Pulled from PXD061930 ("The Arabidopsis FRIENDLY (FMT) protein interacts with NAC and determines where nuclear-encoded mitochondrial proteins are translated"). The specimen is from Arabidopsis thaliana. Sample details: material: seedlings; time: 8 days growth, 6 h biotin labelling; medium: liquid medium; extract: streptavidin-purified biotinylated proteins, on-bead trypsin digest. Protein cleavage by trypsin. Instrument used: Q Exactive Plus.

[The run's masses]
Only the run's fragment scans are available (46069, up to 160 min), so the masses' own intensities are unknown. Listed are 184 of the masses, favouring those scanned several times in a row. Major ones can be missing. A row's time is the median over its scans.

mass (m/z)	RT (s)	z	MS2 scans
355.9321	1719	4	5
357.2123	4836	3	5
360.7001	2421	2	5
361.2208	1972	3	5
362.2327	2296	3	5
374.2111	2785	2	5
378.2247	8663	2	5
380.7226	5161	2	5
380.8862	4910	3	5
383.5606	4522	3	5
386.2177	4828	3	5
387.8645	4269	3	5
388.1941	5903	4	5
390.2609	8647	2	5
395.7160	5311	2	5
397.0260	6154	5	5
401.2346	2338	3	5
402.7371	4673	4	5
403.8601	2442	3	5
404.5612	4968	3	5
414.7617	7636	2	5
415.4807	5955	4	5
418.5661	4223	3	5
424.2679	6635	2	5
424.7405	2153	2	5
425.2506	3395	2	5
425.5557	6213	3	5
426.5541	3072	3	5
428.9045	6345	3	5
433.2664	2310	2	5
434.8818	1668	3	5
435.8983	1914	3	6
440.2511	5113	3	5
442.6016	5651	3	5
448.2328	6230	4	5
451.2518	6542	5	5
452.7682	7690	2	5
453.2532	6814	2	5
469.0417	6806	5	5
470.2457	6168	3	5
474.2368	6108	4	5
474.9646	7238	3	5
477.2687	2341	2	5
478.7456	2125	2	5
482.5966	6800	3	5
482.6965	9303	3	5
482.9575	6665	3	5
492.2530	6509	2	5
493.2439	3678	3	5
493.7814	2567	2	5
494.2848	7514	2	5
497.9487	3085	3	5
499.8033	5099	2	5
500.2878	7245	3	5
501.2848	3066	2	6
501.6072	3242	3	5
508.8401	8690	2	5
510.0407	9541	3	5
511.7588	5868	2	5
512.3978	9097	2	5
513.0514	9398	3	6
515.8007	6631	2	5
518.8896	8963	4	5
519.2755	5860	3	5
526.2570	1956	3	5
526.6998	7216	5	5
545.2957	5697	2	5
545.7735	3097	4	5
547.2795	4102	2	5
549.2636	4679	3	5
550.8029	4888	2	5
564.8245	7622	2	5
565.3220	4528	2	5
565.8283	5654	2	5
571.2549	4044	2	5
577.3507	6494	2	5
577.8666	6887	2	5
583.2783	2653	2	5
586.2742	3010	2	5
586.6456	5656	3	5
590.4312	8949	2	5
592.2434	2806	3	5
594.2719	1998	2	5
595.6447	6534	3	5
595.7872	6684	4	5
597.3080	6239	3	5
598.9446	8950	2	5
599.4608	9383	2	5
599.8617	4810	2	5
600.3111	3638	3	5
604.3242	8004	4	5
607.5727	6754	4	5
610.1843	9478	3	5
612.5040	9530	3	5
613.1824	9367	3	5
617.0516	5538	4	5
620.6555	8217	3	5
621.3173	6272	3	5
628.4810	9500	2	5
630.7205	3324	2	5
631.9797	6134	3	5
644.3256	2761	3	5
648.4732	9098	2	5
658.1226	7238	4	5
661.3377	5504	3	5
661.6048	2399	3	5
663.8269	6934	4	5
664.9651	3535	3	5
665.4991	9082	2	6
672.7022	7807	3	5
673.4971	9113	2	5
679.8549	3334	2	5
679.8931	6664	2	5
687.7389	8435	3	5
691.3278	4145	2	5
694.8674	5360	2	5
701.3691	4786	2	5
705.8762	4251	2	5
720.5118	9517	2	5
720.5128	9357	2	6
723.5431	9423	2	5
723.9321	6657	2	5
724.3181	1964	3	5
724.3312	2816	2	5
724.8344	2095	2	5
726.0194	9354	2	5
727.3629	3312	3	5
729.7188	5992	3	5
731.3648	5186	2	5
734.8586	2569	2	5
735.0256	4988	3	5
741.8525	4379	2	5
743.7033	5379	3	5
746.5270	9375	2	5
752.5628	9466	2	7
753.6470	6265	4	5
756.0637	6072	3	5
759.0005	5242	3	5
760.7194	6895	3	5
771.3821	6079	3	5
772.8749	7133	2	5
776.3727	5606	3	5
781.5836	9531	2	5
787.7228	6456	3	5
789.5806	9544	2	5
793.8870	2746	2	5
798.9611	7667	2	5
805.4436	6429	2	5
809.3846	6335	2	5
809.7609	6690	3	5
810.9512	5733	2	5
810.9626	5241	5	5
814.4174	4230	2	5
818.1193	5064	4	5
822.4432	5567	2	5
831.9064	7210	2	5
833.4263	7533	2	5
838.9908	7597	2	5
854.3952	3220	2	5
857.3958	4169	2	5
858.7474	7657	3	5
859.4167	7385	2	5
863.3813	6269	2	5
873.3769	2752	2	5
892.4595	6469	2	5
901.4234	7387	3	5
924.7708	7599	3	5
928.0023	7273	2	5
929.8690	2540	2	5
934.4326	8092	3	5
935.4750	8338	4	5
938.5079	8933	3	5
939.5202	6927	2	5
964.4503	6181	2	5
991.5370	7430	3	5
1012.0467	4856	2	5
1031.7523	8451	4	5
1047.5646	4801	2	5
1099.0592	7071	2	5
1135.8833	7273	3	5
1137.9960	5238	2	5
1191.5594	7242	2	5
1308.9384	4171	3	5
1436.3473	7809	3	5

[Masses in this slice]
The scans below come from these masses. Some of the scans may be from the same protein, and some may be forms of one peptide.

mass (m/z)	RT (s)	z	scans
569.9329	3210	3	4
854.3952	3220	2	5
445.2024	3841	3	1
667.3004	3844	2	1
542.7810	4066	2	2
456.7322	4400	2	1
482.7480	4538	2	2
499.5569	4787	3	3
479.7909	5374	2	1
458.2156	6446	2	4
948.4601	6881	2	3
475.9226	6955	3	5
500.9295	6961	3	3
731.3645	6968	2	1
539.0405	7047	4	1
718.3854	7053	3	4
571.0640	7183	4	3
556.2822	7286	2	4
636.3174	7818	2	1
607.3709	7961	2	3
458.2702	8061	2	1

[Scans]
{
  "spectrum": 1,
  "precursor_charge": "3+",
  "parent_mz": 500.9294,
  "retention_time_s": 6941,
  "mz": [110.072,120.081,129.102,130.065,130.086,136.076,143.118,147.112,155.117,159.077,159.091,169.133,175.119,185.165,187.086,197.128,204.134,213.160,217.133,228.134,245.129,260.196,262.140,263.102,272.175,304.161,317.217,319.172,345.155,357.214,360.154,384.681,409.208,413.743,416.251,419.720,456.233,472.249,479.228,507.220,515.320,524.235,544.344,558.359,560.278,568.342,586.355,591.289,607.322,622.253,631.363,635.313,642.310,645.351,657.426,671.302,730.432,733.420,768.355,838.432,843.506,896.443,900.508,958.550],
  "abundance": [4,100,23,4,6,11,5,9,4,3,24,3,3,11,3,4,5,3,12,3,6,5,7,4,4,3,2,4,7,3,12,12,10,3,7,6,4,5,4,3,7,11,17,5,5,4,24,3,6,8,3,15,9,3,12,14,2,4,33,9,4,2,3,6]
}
Top candidate: KTSVVAFPFDFDK (confidence 99%)
Protein: Acetyl-CoA carboxylase 1 (ACC1, Q38970)
Labelled peaks: immonium F at 120.081; y6+ at 768.355; b6+ at 586.355; y1-H2O+ at 129.102; y5+ at 671.302; int(FP-CO) at 217.133; y6++ at 384.681; int(PFD) at 360.154; y4+ at 524.235; y3+ at 409.208; y1+ at 147.112; int(PFDFD) at 622.253; b5+ at 515.320; y2+ at 262.140; b4+ at 416.251; y1-NH3+ at 130.086; int(FP) at 245.129; a6+ at 558.359; b6-H2O+ at 568.342; int(FD) at 263.102; b7+ at 733.420; int(FPFD) at 507.220; int(SVVA) at 357.214
Further peaks fit a co-eluting peptide: TGWIGGLLGK, charge 2, m/z 501.29; its peaks: b2+ at 159.077; y2+ at 204.134; y3+ at 317.217; b3+ at 345.155; y6+ at 544.344; y7+ at 657.426; y8+ at 843.506

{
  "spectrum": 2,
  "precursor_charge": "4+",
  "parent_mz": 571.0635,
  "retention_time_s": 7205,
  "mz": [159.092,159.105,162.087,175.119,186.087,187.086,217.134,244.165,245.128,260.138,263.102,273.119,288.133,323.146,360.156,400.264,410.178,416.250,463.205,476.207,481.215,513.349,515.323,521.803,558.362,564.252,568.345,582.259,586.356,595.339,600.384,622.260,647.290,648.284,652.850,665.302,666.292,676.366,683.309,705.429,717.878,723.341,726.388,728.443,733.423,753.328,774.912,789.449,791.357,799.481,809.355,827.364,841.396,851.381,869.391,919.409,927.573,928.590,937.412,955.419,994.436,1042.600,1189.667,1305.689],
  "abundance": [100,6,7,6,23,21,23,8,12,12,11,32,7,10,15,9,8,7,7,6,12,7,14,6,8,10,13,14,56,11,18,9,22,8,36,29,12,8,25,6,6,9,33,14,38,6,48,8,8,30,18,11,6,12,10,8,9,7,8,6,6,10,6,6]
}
Relative to scan 1, the neutral mass is about 780.46 Da heavier. Shared peaks include that scan's b4+, b5+, b6+ and b7+. Moved by the same mass, divided by the ion's charge: that scan's y1+ to 927.573 (y8+ here), y2+ to 1042.600 (y9+ here), y3+ to 1189.667 (y10+ here), y6++ to 774.912 (y13++ here).
Top candidate: KTSVVAFPFDFDKAQSIRPK (confidence 99%)
Protein: Acetyl-CoA carboxylase 1 (ACC1, Q38970)
Labelled peaks: b3++ at 159.092; b6+ at 586.356; y13++ at 774.912; b7+ at 733.423; y11++ at 652.850; y12++ at 726.388; y7+ at 799.481; int(FP-CO) at 217.134; y5+ at 600.384; int(PFD) at 360.156; b5+ at 515.323; y6+ at 728.443; b6-H2O+ at 568.345; int(FP) at 245.128; y10++ at 595.339; int(FD) at 263.102; y9+ at 1042.600; y8+ at 927.573; y3+ at 400.264; y2+ at 244.165; a6+ at 558.362; b4+ at 416.250; y4+ at 513.349; y9++ at 521.803; a7+ at 705.429; y10+ at 1189.667; y12-NH3++ at 717.878

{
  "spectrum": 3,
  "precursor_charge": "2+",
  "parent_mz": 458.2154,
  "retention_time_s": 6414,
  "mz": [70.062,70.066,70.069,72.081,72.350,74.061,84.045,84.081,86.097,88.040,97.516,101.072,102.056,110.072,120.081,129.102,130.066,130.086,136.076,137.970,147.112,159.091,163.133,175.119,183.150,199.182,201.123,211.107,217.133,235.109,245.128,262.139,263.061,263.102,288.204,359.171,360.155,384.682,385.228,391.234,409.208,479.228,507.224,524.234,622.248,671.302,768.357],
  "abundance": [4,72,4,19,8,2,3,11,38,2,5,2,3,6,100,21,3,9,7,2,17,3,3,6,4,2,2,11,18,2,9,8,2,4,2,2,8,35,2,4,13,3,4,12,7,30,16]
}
Compared with scan 1, this peptide measures about 585.35 Da lighter. The peaks in common include that scan's y1+, y2+, y3+, y4+, y5+, y6+ and y6++.
Top candidate: FPFDFDK (confidence 99%)
Protein: Acetyl-CoA carboxylase 1 (ACC1, Q38970)
Labelled peaks: immonium F at 120.081; immonium P at 70.066; y6++ at 384.682; y5+ at 671.302; y1-H2O+ at 129.102; a2+ at 217.133; y1+ at 147.112; y6+ at 768.357; y3+ at 409.208; y4+ at 524.234; immonium K-NH3 at 84.081; y1-NH3+ at 130.086; b2+ at 245.128; int(PFD) at 360.155; y2+ at 262.139; int(PFDFD) at 622.248; int(FD) at 263.102; b4+ at 507.224; a4+ at 479.228; int(FD-CO) at 235.109; immonium D at 88.040

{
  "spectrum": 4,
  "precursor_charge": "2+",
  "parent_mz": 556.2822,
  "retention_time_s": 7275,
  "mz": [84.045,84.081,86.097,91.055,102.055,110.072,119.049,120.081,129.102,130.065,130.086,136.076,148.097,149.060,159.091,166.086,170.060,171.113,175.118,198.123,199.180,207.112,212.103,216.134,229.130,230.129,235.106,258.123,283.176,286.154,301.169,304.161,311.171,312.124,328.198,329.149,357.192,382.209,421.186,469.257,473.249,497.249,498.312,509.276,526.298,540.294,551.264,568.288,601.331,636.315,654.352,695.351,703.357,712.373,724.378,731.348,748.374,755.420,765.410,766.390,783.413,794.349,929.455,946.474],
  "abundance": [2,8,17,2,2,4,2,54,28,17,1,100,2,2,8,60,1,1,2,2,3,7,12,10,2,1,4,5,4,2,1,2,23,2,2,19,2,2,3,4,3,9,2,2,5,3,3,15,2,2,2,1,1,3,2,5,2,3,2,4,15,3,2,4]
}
Top candidate: SKPNVWAYF (confidence 95%)
Protein: Acetyl-CoA carboxylase 1 (ACC1, Q38970)
Labelled peaks: immonium Y at 136.076; y1+ at 166.086; immonium F at 120.081; int(PNV) at 311.171; y2+ at 329.149; b7+ at 783.413; int(PNVWA) at 568.288; int(PN) at 212.103; b2+ at 216.134; int(PNVW) at 497.249; immonium K-NH3 at 84.081; immonium W at 159.091; int(AY-CO) at 207.112; b5+ at 526.298; int(WA) at 258.123; int(PNVWAY) at 731.348; b7-NH3+ at 766.390; int(AY) at 235.106; b8+ at 946.474; b6+ at 712.373; a7+ at 755.420; int(WAY) at 421.186; b2-H2O+ at 198.123; b7-H2O+ at 765.410; int(VWA) at 357.192; b8-NH3+ at 929.455; b5-NH3+ at 509.276; int(VW) at 286.154; int(WA-CO) at 230.129; b6-NH3+ at 695.351

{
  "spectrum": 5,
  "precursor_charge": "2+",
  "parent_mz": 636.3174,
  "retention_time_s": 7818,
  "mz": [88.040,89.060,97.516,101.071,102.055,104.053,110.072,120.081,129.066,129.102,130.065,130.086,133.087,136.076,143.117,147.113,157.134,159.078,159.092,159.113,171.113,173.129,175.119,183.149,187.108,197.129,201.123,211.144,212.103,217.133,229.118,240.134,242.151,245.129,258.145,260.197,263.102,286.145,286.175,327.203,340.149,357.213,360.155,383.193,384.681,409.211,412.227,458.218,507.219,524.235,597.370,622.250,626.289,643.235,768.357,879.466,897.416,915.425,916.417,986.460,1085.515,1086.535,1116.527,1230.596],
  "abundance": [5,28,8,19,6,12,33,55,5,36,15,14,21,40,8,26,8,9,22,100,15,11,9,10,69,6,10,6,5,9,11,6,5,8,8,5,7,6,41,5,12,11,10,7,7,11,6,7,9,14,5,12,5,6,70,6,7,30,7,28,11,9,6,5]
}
Compared with scan 1, this peptide measures about 229.15 Da lighter. Shared peaks include scan 1's y1+, y3+, y4+, y6+ and y6++. Shifted by that mass: that scan's b4+ to 187.108 (b2+ here), b5+ to 286.175 (b3+ here), b6+ to 357.213 (b4+ here).
Top candidate: SVVAFPFDFDK (confidence 99%)
Protein: Acetyl-CoA carboxylase 1 (ACC1, Q38970)
Labelled peaks: a2+ at 159.113; y6+ at 768.357; b2+ at 187.108; immonium F at 120.081; b3+ at 286.175; y1-H2O+ at 129.102; y7+ at 915.425; y8+ at 986.460; y1+ at 147.113; int(VA) at 171.113; y4+ at 524.235; y1-NH3+ at 130.086; int(PFDFD) at 622.250; b4+ at 357.213; y3+ at 409.211; int(PFD) at 360.155; int(FP-CO) at 217.133; int(FP) at 245.129; int(VA-CO) at 143.117; y6++ at 384.681; y7++ at 458.218; int(FD) at 263.102; y7-H2O+ at 897.416; immonium D at 88.040

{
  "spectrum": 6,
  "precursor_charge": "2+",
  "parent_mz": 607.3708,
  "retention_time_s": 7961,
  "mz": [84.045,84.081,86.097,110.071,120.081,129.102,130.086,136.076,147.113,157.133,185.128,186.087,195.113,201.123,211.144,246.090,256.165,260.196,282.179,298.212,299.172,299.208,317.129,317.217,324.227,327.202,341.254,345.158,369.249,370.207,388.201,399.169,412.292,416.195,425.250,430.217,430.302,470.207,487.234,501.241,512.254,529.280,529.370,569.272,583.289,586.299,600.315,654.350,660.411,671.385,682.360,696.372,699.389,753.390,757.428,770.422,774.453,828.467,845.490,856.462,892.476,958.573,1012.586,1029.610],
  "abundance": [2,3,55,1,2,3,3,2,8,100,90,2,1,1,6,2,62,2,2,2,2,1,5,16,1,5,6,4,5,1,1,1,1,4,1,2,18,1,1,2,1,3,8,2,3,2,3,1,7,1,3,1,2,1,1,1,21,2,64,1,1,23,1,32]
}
Top candidate: ALAIANMVLGLK (confidence 99%)
Protein: Acetyl-CoA carboxylase 1 (ACC1, Q38970)
Labelled peaks: a2+ at 157.133; b2+ at 185.128; y8+ at 845.490; b3+ at 256.165; immonium L/I at 86.097; y10+ at 1029.610; y9+ at 958.573; y7+ at 774.453; y4+ at 430.302; y3+ at 317.217; y5+ at 529.370; y1+ at 147.113; y6+ at 660.411; a4+ at 341.254; int(ANM) at 317.129; b4+ at 369.249; int(ANMV) at 416.195; int(NMV) at 345.158; y1-NH3+ at 130.086; y1-H2O+ at 129.102; immonium K-NH3 at 84.081; int(NM) at 246.090; y2+ at 260.196; int(AN) at 186.087; y8-NH3+ at 828.467; int(LAI) at 298.212; int(IAN) at 299.172; y7-NH3+ at 757.428; y4-H2O+ at 412.292; int(AIAN) at 370.207; y3-H2O+ at 299.208; y10-NH3+ at 1012.586

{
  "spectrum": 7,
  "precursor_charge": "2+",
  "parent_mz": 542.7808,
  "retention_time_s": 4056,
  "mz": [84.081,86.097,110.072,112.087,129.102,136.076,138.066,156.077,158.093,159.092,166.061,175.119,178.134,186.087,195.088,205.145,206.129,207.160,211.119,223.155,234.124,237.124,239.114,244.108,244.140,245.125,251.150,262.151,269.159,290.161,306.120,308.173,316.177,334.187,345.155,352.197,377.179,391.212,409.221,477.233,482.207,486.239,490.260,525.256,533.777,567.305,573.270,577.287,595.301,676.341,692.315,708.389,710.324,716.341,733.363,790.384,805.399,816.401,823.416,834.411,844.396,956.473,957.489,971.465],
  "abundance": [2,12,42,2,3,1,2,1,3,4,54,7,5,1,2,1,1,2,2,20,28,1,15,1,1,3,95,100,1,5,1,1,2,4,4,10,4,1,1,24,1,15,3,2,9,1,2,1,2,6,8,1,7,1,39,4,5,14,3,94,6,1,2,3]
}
Top candidate: IHTGWLDSR (confidence 99%)
Protein: Acetyl-CoA carboxylase 1 (ACC1, Q38970) (or a close relative)
Labelled peaks: y2+ at 262.151; b2+ at 251.150; y7+ at 834.411; immonium H at 110.072; y6+ at 733.363; y8-H2O++ at 477.233; a2+ at 223.155; y8++ at 486.239; int(HT) at 239.114; y7-H2O+ at 816.401; immonium L/I at 86.097; b3+ at 352.197; precursor-H2O++ at 533.777; y1+ at 175.119; y5+ at 676.341; b7-H2O+ at 805.399; int(TGW) at 345.155; y3+ at 377.179; b3-H2O+ at 334.187; immonium W at 159.092; y4+ at 490.260; y8+ at 971.465; y1-NH3+ at 158.093; b7+ at 823.416; y2-NH3+ at 245.125; int(HT-CO) at 211.119; immonium R-NH3 at 112.087; b5+ at 595.301; b4+ at 409.221; b5-H2O+ at 577.287; y4-NH3++ at 237.124; y6-NH3+ at 716.341; int(GW) at 244.108; b4-H2O+ at 391.212; a5+ at 567.305; b6+ at 708.389; y2-H2O+ at 244.140

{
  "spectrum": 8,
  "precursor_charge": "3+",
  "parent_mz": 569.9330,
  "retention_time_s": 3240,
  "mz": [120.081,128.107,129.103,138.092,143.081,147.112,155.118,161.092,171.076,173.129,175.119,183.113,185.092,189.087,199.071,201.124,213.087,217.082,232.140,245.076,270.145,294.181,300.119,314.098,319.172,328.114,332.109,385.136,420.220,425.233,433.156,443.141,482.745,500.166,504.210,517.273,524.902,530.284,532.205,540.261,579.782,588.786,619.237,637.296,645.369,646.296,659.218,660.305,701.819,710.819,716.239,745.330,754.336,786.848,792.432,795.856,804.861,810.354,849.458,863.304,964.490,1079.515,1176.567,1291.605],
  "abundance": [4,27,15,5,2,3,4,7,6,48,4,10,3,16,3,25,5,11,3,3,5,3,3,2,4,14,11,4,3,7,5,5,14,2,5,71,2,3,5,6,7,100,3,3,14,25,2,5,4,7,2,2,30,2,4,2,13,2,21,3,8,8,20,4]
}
Top candidate: VTSEDPDDGFKPTSGR (confidence 99%)
Protein: Acetyl-CoA carboxylase 1 (ACC1, Q38970)
Labelled peaks: y11++ at 588.786; y5+ at 517.273; a2+ at 173.129; y14++ at 754.336; y12++ at 646.296; b2+ at 201.124; y8+ at 849.458; y11+ at 1176.567; int(TS) at 189.087; y6+ at 645.369; int(DPD) at 328.114; y9++ at 482.745; y15++ at 804.861; int(SE) at 217.082; int(SED) at 332.109; b2-H2O+ at 183.113; y9+ at 964.490; y10+ at 1079.515; y13++ at 710.819; y11-H2O++ at 579.782; y8++ at 425.233; int(TS-CO) at 161.092; int(TS-H2O) at 171.076; y10++ at 540.261; int(DPDD) at 443.141; int(PDDGF) at 532.205; b3-H2O+ at 270.145; int(TSED) at 433.156; int(DP) at 213.087; y7+ at 792.432; y1+ at 175.119; int(PDDG) at 385.136; y12+ at 1291.605; y13-H2O++ at 701.819; immonium F at 120.081; y3+ at 319.172; int(ED) at 245.076; int(SE-H2O) at 199.071; y4+ at 420.220; int(DP-CO) at 185.092; y2+ at 232.140; y12-H2O++ at 637.296; y14-H2O++ at 745.330; int(SED-H2O) at 314.098; y15-H2O++ at 795.856

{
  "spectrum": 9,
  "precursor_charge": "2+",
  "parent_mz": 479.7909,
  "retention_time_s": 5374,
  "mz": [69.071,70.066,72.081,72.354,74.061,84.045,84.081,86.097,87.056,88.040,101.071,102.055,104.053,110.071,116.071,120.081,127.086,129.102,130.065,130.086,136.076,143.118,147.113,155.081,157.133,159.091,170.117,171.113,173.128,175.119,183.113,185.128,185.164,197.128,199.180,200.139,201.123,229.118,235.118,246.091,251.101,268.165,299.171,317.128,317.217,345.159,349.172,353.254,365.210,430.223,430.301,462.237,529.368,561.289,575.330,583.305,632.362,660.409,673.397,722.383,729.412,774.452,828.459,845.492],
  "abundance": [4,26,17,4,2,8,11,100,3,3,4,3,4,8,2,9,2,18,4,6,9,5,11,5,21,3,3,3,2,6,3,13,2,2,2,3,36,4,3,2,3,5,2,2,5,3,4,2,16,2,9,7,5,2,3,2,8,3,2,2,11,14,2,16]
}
Compared with scan 6, the neutral mass is about 255.16 Da lighter. Recurring here: scan 6's y1+, y3+, y4+, y5+, y6+, y7+ and y8+.
Top candidate: IANMVLGLK (confidence 99%)
Protein: Acetyl-CoA carboxylase 1 (ACC1, Q38970)
Labelled peaks: immonium L/I at 86.097; a2+ at 157.133; y1-H2O+ at 129.102; immonium V at 72.081; y8+ at 845.492; y7+ at 774.452; b2+ at 185.128; y1+ at 147.113; immonium K-NH3 at 84.081; y4+ at 430.301; y1-NH3+ at 130.086; y5+ at 529.368; y3+ at 317.217; int(LG-CO) at 143.118; immonium M at 104.053; y6+ at 660.409; int(NMV) at 345.159; immonium N at 87.056; int(LG) at 171.113; y8-NH3+ at 828.459; b3+ at 299.171; int(NM) at 246.091; int(ANM) at 317.128

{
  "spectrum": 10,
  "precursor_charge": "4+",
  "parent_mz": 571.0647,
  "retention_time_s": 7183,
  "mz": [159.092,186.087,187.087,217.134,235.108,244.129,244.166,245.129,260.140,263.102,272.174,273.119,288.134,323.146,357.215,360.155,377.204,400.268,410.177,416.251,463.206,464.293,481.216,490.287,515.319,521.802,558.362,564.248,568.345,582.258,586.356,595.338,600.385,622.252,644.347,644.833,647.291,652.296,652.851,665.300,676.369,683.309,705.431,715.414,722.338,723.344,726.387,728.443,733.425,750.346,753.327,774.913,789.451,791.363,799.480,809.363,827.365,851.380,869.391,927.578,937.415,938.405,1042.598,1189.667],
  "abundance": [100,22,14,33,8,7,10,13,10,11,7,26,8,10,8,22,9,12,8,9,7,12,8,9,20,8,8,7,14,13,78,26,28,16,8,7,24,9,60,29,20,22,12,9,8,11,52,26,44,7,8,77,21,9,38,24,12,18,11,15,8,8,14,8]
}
The same precursor as scan 2 and at about the same time. The peaks in common include scan 2's y8+, y9+, y9++, y10+, y10++, y11++, y12++ and y13++.
Top candidate: KTSVVAFPFDFDKAQSIRPK (confidence 99%)
Protein: Acetyl-CoA carboxylase 1 (ACC1, Q38970)
Labelled peaks: b6+ at 586.356; y13++ at 774.913; y11++ at 652.851; y12++ at 726.387; b7+ at 733.425; y7+ at 799.480; int(FP-CO) at 217.134; y5+ at 600.385; y6+ at 728.443; y10++ at 595.338; int(PFD) at 360.155; b5+ at 515.319; int(PFDFD) at 622.252; y8+ at 927.578; b6-H2O+ at 568.345; y9+ at 1042.598; int(FP) at 245.129; y3+ at 400.268; y8++ at 464.293; a7+ at 705.431; int(FD) at 263.102; y2+ at 244.166; b7-H2O+ at 715.414; b4+ at 416.251; y9++ at 521.802; int(FD-CO) at 235.108; int(SVVA) at 357.215; y10+ at 1189.667; a6+ at 558.362; int(PFDFDK) at 750.346; int(DK) at 244.129
Further peaks fit a co-eluting peptide: HSPLTEGSILWITEK, charge 3, m/z 570.97; its peaks: y3+ at 377.204; y4+ at 490.287; y5+ at 676.369; y6+ at 789.451

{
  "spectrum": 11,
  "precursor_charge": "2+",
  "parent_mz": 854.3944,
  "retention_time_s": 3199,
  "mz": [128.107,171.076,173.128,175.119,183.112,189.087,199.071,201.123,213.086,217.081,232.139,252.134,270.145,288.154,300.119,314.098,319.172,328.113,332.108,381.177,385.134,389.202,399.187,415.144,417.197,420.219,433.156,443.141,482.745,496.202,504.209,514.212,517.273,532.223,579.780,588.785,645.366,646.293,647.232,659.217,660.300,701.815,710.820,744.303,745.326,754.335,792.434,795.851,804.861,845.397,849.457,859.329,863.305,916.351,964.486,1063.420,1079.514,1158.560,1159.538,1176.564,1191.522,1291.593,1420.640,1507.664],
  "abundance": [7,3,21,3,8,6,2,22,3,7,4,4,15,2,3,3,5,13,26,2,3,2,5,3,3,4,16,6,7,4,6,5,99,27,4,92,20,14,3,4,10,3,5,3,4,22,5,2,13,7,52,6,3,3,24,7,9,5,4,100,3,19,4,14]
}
Same neutral mass as scan 8, at another charge. The peaks in common include scan 8's y10+, y11+, y11++, y12+, y12++, y13++, y14++ and y15++.
Top candidate: VTSEDPDDGFKPTSGR (confidence 99%)
Protein: Acetyl-CoA carboxylase 1 (ACC1, Q38970)
Labelled peaks: y11+ at 1176.564; y5+ at 517.273; y11++ at 588.785; y8+ at 849.457; b5+ at 532.223; int(SED) at 332.108; y9+ at 964.486; b2+ at 201.123; y14++ at 754.335; a2+ at 173.128; y6+ at 645.366; y12+ at 1291.593; int(TSED) at 433.156; b3-H2O+ at 270.145; y14+ at 1507.664; y12++ at 646.293; y15++ at 804.861; int(DPD) at 328.113; int(PDDGFK) at 660.300; y10+ at 1079.514; b2-H2O+ at 183.112; int(SE) at 217.081; y9++ at 482.745; b10+ at 1063.420; b8+ at 859.329; int(DPDD) at 443.141; int(TS) at 189.087; y3+ at 319.172; y11-H2O+ at 1158.560; b5-H2O+ at 514.212; y7+ at 792.434; y13++ at 710.820; b4-H2O+ at 399.187; y2+ at 232.139; y11-NH3+ at 1159.538; y13+ at 1420.640; y4+ at 420.219; y11-H2O++ at 579.780; y14-H2O++ at 745.326; y1+ at 175.119; b4+ at 417.197; int(TS-H2O) at 171.076; int(DP) at 213.086; b9+ at 916.351; int(PDDG) at 385.134; b7+ at 744.303; int(SED-H2O) at 314.098; y13-H2O++ at 701.815; b11+ at 1191.522; a4+ at 389.202; int(SE-H2O) at 199.071; b3+ at 288.154; y15-H2O++ at 795.851

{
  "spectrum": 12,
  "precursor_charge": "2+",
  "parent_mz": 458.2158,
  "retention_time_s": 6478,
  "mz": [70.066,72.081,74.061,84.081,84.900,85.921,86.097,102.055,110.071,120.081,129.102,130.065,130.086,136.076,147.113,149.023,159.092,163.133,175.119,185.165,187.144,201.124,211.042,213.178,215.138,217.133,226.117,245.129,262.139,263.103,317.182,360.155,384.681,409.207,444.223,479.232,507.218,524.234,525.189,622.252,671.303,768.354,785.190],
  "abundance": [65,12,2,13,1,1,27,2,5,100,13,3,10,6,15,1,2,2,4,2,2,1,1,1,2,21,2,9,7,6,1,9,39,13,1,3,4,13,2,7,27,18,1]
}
The same precursor as scan 3. The peaks in common include scan 3's b4+, y1+, y2+, y3+, y4+, y5+, y6+ and y6++.
Top candidate: FPFDFDK (confidence 99%)
Protein: Acetyl-CoA carboxylase 1 (ACC1, Q38970)
Labelled peaks: immonium F at 120.081; immonium P at 70.066; y6++ at 384.681; y5+ at 671.303; a2+ at 217.133; y6+ at 768.354; y1+ at 147.113; immonium K-NH3 at 84.081; y4+ at 524.234; y1-H2O+ at 129.102; y3+ at 409.207; y1-NH3+ at 130.086; int(PFD) at 360.155; b2+ at 245.129; y2+ at 262.139; int(PFDFD) at 622.252; int(FD) at 263.103; b4+ at 507.218; a4+ at 479.232

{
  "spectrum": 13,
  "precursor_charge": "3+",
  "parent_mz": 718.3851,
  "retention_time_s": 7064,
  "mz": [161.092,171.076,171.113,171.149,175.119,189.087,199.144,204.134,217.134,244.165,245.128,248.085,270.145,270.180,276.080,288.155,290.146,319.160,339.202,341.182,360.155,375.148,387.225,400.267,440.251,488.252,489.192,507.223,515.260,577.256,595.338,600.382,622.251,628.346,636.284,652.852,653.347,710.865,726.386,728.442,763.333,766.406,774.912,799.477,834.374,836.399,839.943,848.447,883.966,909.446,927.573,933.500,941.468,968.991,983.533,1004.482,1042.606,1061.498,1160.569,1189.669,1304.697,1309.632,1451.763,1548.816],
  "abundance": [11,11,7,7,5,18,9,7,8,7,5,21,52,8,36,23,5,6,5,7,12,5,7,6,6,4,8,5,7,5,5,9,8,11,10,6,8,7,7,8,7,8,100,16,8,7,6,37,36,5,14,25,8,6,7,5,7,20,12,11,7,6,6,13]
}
Against scan 2, the neutral mass is about 128.09 Da lighter. The peaks in common include scan 2's y7+, y8+, y9+, y10+, y10++, y11++, y12++ and y13++. Moved by the same mass: scan 2's b4+ to 288.155 (b3+ here), b5+ to 387.225 (b4+ here).
Top candidate: TSVVAFPFDFDKAQSIRPK (confidence 99%)
Protein: Acetyl-CoA carboxylase 1 (ACC1, Q38970)
Labelled peaks: y13++ at 774.912; b3-H2O+ at 270.145; y14++ at 848.447; y15++ at 883.966; y16++ at 933.500; b3+ at 288.155; b2+ at 189.087; y7+ at 799.477; y8+ at 927.573; y13+ at 1548.816; int(PFD) at 360.155; a2+ at 161.092; y10+ at 1189.669; b2-H2O+ at 171.076; int(VV) at 199.144; y5+ at 600.382; y6+ at 728.442; y13-NH3++ at 766.406; int(PFDFD) at 622.251; int(FP-CO) at 217.134; int(VVA) at 270.180; b4+ at 387.225; int(VV-CO) at 171.149; y9+ at 1042.606; y11+ at 1304.697; y12++ at 726.386; y2+ at 244.165; int(VA) at 171.113; y3+ at 400.267; y12+ at 1451.763; y11++ at 652.852; b5-H2O+ at 440.251; int(FPFD) at 507.223; int(FP) at 245.128; y10++ at 595.338

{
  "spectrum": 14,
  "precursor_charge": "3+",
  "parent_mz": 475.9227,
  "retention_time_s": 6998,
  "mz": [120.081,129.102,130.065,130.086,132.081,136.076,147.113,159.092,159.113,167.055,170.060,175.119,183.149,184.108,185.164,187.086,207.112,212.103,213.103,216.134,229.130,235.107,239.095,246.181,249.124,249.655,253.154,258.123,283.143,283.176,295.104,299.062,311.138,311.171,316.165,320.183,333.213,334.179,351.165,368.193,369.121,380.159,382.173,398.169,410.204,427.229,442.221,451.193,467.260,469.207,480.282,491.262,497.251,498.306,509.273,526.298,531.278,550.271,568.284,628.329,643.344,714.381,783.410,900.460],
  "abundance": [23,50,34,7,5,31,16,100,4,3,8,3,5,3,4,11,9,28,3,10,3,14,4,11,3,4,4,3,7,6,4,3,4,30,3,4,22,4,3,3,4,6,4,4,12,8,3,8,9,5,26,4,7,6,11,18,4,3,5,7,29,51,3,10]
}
Relative to scan 4, the neutral mass is about 314.20 Da heavier. Shared peaks include that scan's b2+, b5+ and b7+. Moved by the same mass: scan 4's y1+ to 480.282 (y4+ here), y2+ to 643.344 (y5+ here).
Top candidate: SKPNVWAYFSVK (confidence 99%)
Protein: Acetyl-CoA carboxylase 1 (ACC1, Q38970)
Labelled peaks: immonium W at 159.092; y6+ at 714.381; y1-H2O+ at 129.102; immonium Y at 136.076; int(PNV) at 311.171; y5+ at 643.344; int(PN) at 212.103; y4+ at 480.282; immonium F at 120.081; y3+ at 333.213; b5+ at 526.298; y1+ at 147.113; int(AY) at 235.107; b4-NH3+ at 410.204; b5-NH3+ at 509.273; y2+ at 246.181; y7+ at 900.460; b2+ at 216.134; int(AY-CO) at 207.112; b4+ at 427.229; int(YF-CO) at 283.143; y1-NH3+ at 130.086; int(PNVW) at 497.251; a5+ at 498.306; int(YFS-H2O) at 380.159; int(PNVWA) at 568.284; int(AYFS) at 469.207; y8-H2O++ at 491.262; int(FSV) at 334.179; int(YF) at 311.138; int(YFS) at 398.169; int(AYF) at 382.173; int(FSV-H2O) at 316.165; int(PN-CO) at 184.108; y7-NH3++ at 442.221; b7+ at 783.410; int(WA) at 258.123

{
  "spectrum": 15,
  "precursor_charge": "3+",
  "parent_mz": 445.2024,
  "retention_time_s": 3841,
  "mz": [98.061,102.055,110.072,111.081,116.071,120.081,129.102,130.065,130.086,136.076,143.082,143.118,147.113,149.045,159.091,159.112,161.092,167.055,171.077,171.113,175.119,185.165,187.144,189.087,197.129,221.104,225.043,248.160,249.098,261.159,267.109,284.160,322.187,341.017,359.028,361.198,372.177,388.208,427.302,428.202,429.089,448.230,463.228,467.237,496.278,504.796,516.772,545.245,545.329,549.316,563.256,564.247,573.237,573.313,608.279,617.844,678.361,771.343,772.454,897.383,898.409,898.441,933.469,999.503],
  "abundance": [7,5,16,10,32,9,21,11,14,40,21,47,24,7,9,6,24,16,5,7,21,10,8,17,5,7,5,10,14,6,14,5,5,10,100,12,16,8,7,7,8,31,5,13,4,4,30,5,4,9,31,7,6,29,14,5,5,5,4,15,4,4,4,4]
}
Top candidate: GIEHGGGYDSWR (confidence 99%)
Protein: Acetyl-CoA carboxylase 1 (ACC1, Q38970)
Labelled peaks: a2+ at 143.118; immonium Y at 136.076; y3+ at 448.230; y4+ at 563.256; y1+ at 175.119; immonium H at 110.072; y8+ at 897.383; b7+ at 608.279; y2+ at 361.198; immonium W at 159.091; b2+ at 171.113; y10-H2O++ at 573.237; immonium E at 102.055; y4-H2O+ at 545.245; b8+ at 771.343

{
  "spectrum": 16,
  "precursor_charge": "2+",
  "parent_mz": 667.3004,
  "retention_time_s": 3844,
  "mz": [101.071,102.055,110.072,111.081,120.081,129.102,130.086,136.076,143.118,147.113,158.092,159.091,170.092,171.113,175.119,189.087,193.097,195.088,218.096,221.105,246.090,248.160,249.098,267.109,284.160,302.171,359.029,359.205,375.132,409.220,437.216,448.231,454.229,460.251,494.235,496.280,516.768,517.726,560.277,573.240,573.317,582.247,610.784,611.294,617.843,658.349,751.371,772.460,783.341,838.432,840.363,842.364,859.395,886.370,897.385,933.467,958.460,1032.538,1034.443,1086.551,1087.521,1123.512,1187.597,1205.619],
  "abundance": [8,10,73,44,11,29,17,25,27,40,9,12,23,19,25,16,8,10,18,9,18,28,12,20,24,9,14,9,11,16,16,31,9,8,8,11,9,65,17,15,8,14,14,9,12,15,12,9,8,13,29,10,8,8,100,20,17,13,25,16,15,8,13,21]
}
The same neutral mass as scan 15, in a different charge state and at about the same time. Shared peaks include scan 15's b2+, y1+, y3+ and y8+.
Top candidate: GIEHGGGYDSWR (confidence 99%)
Protein: Acetyl-CoA carboxylase 1 (ACC1, Q38970)
Labelled peaks: y8+ at 897.385; immonium H at 110.072; y9++ at 517.726; y3+ at 448.231; y7+ at 840.363; a2+ at 143.118; y1+ at 175.119; immonium Y at 136.076; y9+ at 1034.443; int(EH) at 267.109; b2+ at 171.113; a4+ at 409.220; b4+ at 437.216; y10-H2O++ at 573.240; y10++ at 582.247; int(EH-H2O) at 249.098; immonium W at 159.091; immonium E at 102.055; int(HG) at 195.088; y1-NH3+ at 158.092; b5+ at 494.235; y6+ at 783.341; b9+ at 886.370

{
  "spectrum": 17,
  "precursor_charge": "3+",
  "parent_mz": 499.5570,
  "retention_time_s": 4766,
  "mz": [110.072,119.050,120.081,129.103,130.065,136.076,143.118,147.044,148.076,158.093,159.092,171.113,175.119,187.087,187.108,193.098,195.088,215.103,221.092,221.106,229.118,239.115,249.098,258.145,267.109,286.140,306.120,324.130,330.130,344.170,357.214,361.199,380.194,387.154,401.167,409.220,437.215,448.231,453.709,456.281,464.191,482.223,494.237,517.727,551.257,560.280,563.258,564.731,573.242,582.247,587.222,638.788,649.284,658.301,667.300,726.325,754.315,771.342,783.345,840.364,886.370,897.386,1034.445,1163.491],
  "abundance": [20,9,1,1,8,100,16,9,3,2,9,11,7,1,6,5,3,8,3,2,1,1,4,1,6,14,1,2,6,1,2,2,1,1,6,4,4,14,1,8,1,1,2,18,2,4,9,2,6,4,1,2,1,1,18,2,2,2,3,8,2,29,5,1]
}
Relative to scan 16, the neutral mass is about 163.06 Da heavier. Recurring here: scan 16's y1+, y3+, y6+, y7+, y8+, y9+, y9++ and y10++.
Top candidate: YGIEHGGGYDSWR (confidence 99%)
Protein: Acetyl-CoA carboxylase 1 (ACC1, Q38970)
Labelled peaks: immonium Y at 136.076; y8+ at 897.386; immonium H at 110.072; y9++ at 517.727; y12++ at 667.300; int(GI-CO) at 143.118; y3+ at 448.231; int(GI) at 171.113; immonium W at 159.092; y4+ at 563.258; y7+ at 840.364; y1+ at 175.119; y10-H2O++ at 573.242; int(EH) at 267.109; y9+ at 1034.445; a2+ at 193.098; int(EH-H2O) at 249.098; y10++ at 582.247; int(GIEH) at 437.215; y6+ at 783.345; b2+ at 221.092; int(HG) at 195.088; y11++ at 638.788; y2+ at 361.199; int(EHG) at 324.130; y5+ at 726.325; b8+ at 771.342; y1-NH3+ at 158.093; y10+ at 1163.491; int(IEH) at 380.194; y12-H2O++ at 658.301; y2-NH3+ at 344.170; int(EH-CO) at 239.115; int(EHG-H2O) at 306.120

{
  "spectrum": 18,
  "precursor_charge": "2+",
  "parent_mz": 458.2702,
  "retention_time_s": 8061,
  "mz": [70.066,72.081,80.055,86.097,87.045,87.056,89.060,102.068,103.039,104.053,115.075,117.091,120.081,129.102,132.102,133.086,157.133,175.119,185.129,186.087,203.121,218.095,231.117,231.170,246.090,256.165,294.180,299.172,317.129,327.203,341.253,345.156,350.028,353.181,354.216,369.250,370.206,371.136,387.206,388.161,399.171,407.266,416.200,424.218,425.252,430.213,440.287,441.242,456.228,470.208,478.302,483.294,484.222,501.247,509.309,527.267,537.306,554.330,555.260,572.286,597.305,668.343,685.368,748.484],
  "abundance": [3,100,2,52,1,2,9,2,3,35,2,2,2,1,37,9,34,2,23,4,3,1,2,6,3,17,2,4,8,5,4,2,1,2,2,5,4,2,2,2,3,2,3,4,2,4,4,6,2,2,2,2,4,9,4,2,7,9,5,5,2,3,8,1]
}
Compared with scan 6, the neutral mass is about 298.20 Da lighter. Shared peaks include that scan's b2+, b3+ and b4+. Shifted by that mass: that scan's y4+ to 132.102 (y1+ here), y5+ to 231.170 (y2+ here).
Top candidate: ALAIANMVL (confidence 99%)
Protein: Acetyl-CoA carboxylase 1 (ACC1, Q38970)
Labelled peaks: immonium V at 72.081; immonium L/I at 86.097; y1+ at 132.102; immonium M at 104.053; a2+ at 157.133; b2+ at 185.129; b3+ at 256.165; b6+ at 554.330; b7+ at 685.368; int(ANM) at 317.129; b6-NH3+ at 537.306; y2+ at 231.170; b4+ at 369.250; int(AN) at 186.087; int(IAN) at 299.172; b5+ at 440.287; int(AIAN) at 370.206; a4+ at 341.253; int(IANM) at 430.213; b7-NH3+ at 668.343; int(NM) at 246.090; int(MV-CO) at 203.121; int(MV) at 231.117; immonium N at 87.056; int(NM-CO) at 218.095

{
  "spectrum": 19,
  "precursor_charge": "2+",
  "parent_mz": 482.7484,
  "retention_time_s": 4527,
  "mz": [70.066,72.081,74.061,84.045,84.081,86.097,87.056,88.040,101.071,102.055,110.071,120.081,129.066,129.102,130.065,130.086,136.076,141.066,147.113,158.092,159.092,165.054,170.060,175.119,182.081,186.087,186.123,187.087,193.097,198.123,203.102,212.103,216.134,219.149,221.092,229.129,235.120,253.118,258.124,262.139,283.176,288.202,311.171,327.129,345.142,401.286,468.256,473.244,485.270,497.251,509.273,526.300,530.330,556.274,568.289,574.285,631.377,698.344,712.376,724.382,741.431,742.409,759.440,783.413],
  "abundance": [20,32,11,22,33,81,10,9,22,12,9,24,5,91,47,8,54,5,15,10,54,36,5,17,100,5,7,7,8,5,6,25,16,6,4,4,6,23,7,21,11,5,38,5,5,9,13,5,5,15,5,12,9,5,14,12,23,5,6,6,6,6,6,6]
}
Relative to scan 4, this peptide measures about 147.07 Da lighter. Recurring here: that scan's b2+, b5+, b6+ and b7+. Shifted by that mass: scan 4's y2+ to 182.081 (y1+ here).
Top candidate: SKPNVWAY (confidence 95%)
Protein: Acetyl-CoA carboxylase 1 (ACC1, Q38970)
Labelled peaks: y1+ at 182.081; immonium W at 159.092; immonium Y at 136.076; int(PNV) at 311.171; immonium K-NH3 at 84.081; immonium V at 72.081; y2+ at 253.118; immonium P at 70.066; b2+ at 216.134; int(PNVW) at 497.251; int(PNVWA) at 568.289; b5+ at 526.300; immonium N at 87.056; b7+ at 783.413; b6+ at 712.376; b2-H2O+ at 198.123; b5-NH3+ at 509.273

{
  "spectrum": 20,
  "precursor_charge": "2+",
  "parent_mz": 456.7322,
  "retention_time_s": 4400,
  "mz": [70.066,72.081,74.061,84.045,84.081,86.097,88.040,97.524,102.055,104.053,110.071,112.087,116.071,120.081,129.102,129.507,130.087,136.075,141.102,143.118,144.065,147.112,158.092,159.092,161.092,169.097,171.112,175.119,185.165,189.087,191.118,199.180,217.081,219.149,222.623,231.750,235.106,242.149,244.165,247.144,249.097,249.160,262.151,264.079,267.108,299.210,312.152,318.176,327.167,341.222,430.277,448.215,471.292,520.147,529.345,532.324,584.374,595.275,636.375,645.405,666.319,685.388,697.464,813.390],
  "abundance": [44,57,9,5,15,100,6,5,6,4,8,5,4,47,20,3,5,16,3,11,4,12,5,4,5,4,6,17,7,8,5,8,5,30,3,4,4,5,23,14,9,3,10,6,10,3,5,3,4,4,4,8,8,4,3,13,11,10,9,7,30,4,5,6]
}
Top candidate: VFAFGESR (confidence 99%)
Protein: Acetyl-CoA carboxylase 1 (ACC1, Q38970) (or a close relative)
Labelled peaks: immonium V at 72.081; immonium F at 120.081; y6+ at 666.319; a2+ at 219.149; y1+ at 175.119; b2+ at 247.144; y5+ at 595.275; y2+ at 262.151; y4+ at 448.215; immonium E at 102.055; y7+ at 813.390; immonium R-NH3 at 112.087; immonium E-H2O at 84.045; y1-NH3+ at 158.092; b3+ at 318.176

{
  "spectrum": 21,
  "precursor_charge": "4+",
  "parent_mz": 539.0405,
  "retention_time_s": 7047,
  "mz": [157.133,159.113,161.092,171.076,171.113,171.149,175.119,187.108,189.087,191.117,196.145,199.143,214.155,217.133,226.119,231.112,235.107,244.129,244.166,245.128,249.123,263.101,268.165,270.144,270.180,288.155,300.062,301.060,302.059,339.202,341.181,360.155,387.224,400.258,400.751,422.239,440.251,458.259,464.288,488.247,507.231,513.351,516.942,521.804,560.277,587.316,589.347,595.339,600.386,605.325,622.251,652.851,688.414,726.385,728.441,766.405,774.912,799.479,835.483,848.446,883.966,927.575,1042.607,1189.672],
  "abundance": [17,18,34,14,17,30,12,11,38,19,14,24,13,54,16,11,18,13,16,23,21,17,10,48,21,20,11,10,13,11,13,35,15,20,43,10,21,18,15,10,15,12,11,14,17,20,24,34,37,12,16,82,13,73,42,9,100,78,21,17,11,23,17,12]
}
Same neutral mass as scan 13, in a different charge state and at about the same time. The peaks in common include that scan's y9+, y10+, y10++, y11++, y12++, y13++, y14++ and y15++.
Top candidate: TSVVAFPFDFDKAQSIRPK (confidence 99%)
Protein: Acetyl-CoA carboxylase 1 (ACC1, Q38970)
Labelled peaks: y13++ at 774.912; y11++ at 652.851; y7+ at 799.479; y12++ at 726.385; int(FP-CO) at 217.133; b3-H2O+ at 270.144; y6+ at 728.441; b2+ at 189.087; y5+ at 600.386; int(PFD) at 360.155; a2+ at 161.092; y10++ at 595.339; int(VV-CO) at 171.149; int(VV) at 199.143; y8+ at 927.575; int(FP) at 245.128; b5-H2O+ at 440.251; int(VVA) at 270.180; b3+ at 288.155; b6-H2O+ at 587.316; int(SV-CO) at 159.113; b5+ at 458.259; int(FD-CO) at 235.107; int(FD) at 263.101; y9+ at 1042.607; int(VA) at 171.113; y14++ at 848.446; int(PFDFD) at 622.251; y2+ at 244.166; b4+ at 387.224; y8++ at 464.288; y9++ at 521.804; b2-H2O+ at 171.076; int(DK) at 244.129; y10+ at 1189.672; y4+ at 513.351; b6+ at 605.325; y13+++ at 516.942; y15++ at 883.966; int(SV) at 187.108; y13-NH3++ at 766.405

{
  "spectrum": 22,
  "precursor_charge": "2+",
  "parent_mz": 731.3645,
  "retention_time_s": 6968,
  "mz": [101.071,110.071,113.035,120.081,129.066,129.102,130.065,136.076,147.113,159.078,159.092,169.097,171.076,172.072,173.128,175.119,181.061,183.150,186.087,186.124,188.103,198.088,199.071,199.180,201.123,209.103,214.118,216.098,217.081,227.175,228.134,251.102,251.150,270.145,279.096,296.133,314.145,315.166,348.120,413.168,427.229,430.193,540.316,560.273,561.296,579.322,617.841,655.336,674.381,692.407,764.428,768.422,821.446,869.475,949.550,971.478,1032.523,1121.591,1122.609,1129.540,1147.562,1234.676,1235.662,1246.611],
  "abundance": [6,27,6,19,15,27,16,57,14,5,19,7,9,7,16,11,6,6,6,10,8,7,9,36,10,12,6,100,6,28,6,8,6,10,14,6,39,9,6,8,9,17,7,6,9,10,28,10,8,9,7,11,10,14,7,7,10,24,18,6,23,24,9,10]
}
Top candidate: TNVDYTIDLLHAS (confidence 99%)
Protein: Acetyl-CoA carboxylase 1 (ACC1, Q38970) (or a close relative)
Labelled peaks: b2+ at 216.098; immonium Y at 136.076; y3+ at 314.145; int(LL-CO) at 199.180; int(LL) at 227.175; immonium H at 110.071; y10+ at 1147.562; b4+ at 430.193; y8+ at 869.475; int(DY) at 279.096; int(HA) at 209.103; y7+ at 768.422; int(NV-CO) at 186.124; y9+ at 1032.523; y6+ at 655.336; b2-NH3+ at 199.071; b3+ at 315.166; y4+ at 427.229; int(DY-CO) at 251.102; a2+ at 188.103; b4-NH3+ at 413.168; b2-H2O+ at 198.088; y5+ at 540.316; int(LH) at 251.150; int(NV) at 214.118; y10-H2O+ at 1129.540; y3-H2O+ at 296.133; y2-H2O+ at 159.078

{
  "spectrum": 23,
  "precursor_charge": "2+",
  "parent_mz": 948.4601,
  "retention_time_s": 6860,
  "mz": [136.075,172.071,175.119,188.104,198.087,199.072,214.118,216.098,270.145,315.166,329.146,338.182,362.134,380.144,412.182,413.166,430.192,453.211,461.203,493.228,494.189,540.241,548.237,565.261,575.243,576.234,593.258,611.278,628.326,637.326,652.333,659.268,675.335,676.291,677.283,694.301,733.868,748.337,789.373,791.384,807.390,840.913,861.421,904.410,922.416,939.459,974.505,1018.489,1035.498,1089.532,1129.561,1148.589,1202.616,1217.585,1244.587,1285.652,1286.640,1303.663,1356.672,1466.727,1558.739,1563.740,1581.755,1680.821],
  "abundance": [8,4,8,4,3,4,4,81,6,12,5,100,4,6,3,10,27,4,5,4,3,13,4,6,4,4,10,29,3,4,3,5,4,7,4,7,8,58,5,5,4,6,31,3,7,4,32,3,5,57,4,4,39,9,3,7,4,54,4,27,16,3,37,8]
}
Compared with scan 22, the neutral mass is about 434.19 Da heavier. The peaks in common include that scan's b2+, b3+ and b4+. Moved by the same mass: that scan's y3+ to 748.337 (y6+ here), y4+ to 861.421 (y7+ here), y5+ to 974.505 (y8+ here), y6+ to 1089.532 (y9+ here), y7+ to 1202.616 (y10+ here).
Top candidate: TNVDYTIDLLHASDYR (confidence 99%)
Protein: Acetyl-CoA carboxylase 1 (ACC1, Q38970) (or a close relative)
Labelled peaks: y2+ at 338.182; b2+ at 216.098; y6+ at 748.337; y9+ at 1089.532; y11+ at 1303.663; y10+ at 1202.616; y13+ at 1581.755; y8+ at 974.505; y7+ at 861.421; y5+ at 611.278; y12+ at 1466.727; b4+ at 430.192; b14+ at 1558.739; y4+ at 540.241; b3+ at 315.166; b5+ at 593.258; b4-NH3+ at 413.166; y12++ at 733.868; y14+ at 1680.821; immonium Y at 136.075; y1+ at 175.119; b6-H2O+ at 676.291; b6+ at 694.301; b8+ at 922.416; b11+ at 1285.652; y14++ at 840.913; int(DYT) at 380.144; a5+ at 565.261; y13++ at 791.384; b9+ at 1035.498; b7-H2O+ at 789.373; int(NVD) at 329.146; y11-NH3+ at 1286.640; int(NV) at 214.118; b12+ at 1356.672; y3+ at 453.211; a2+ at 188.104; b2-NH3+ at 199.072; int(DYT-H2O) at 362.134; b5-H2O+ at 575.243; b5-NH3+ at 576.234; b7+ at 807.390; b10+ at 1148.589; b6-NH3+ at 677.283; int(DYTI) at 493.228; precursor-H2O++ at 939.459; y13-H2O+ at 1563.740; b4-H2O+ at 412.182; b2-H2O+ at 198.087; b8-H2O+ at 904.410; y11++ at 652.333

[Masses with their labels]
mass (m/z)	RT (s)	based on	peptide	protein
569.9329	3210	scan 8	VTSEDPDDGFKPTSGR	ACC1
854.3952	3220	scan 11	VTSEDPDDGFKPTSGR	ACC1
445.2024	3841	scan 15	GIEHGGGYDSWR	ACC1
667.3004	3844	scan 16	GIEHGGGYDSWR	ACC1
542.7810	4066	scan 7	IHTGWLDSR	ACC1 (or a close relative)
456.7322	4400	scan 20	VFAFGESR	ACC1 (or a close relative)
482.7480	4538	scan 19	SKPNVWAY	ACC1
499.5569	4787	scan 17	YGIEHGGGYDSWR	ACC1
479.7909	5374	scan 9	IANMVLGLK	ACC1
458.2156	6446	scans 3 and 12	FPFDFDK	ACC1
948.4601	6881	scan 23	TNVDYTIDLLHASDYR	ACC1 (or a close relative)
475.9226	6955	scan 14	SKPNVWAYFSVK	ACC1
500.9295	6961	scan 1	KTSVVAFPFDFDK	ACC1
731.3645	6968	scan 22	TNVDYTIDLLHAS	ACC1 (or a close relative)
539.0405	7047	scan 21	TSVVAFPFDFDKAQSIRPK	ACC1
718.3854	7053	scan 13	TSVVAFPFDFDKAQSIRPK	ACC1
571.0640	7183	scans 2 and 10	KTSVVAFPFDFDKAQSIRPK	ACC1
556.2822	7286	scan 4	SKPNVWAYF	ACC1
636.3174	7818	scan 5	SVVAFPFDFDK	ACC1
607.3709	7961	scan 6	ALAIANMVLGLK	ACC1
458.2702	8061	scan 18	ALAIANMVL	ACC1

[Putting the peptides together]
- Scans 1, 2, 3, 4, 5, 6, 7, 8, 9, 10, 11, 12, 13, 14, 15, 16, 17, 18, 19, 20, 21, 22 and 23: 18 peptides of Acetyl-CoA carboxylase 1 (ACC1, Q38970). These scans cover residues 395-427, 435-450, 458-469, 485-504, 514-529 and 533-541 of its 2254 residues. 4 of the peptides could also come from a close relative.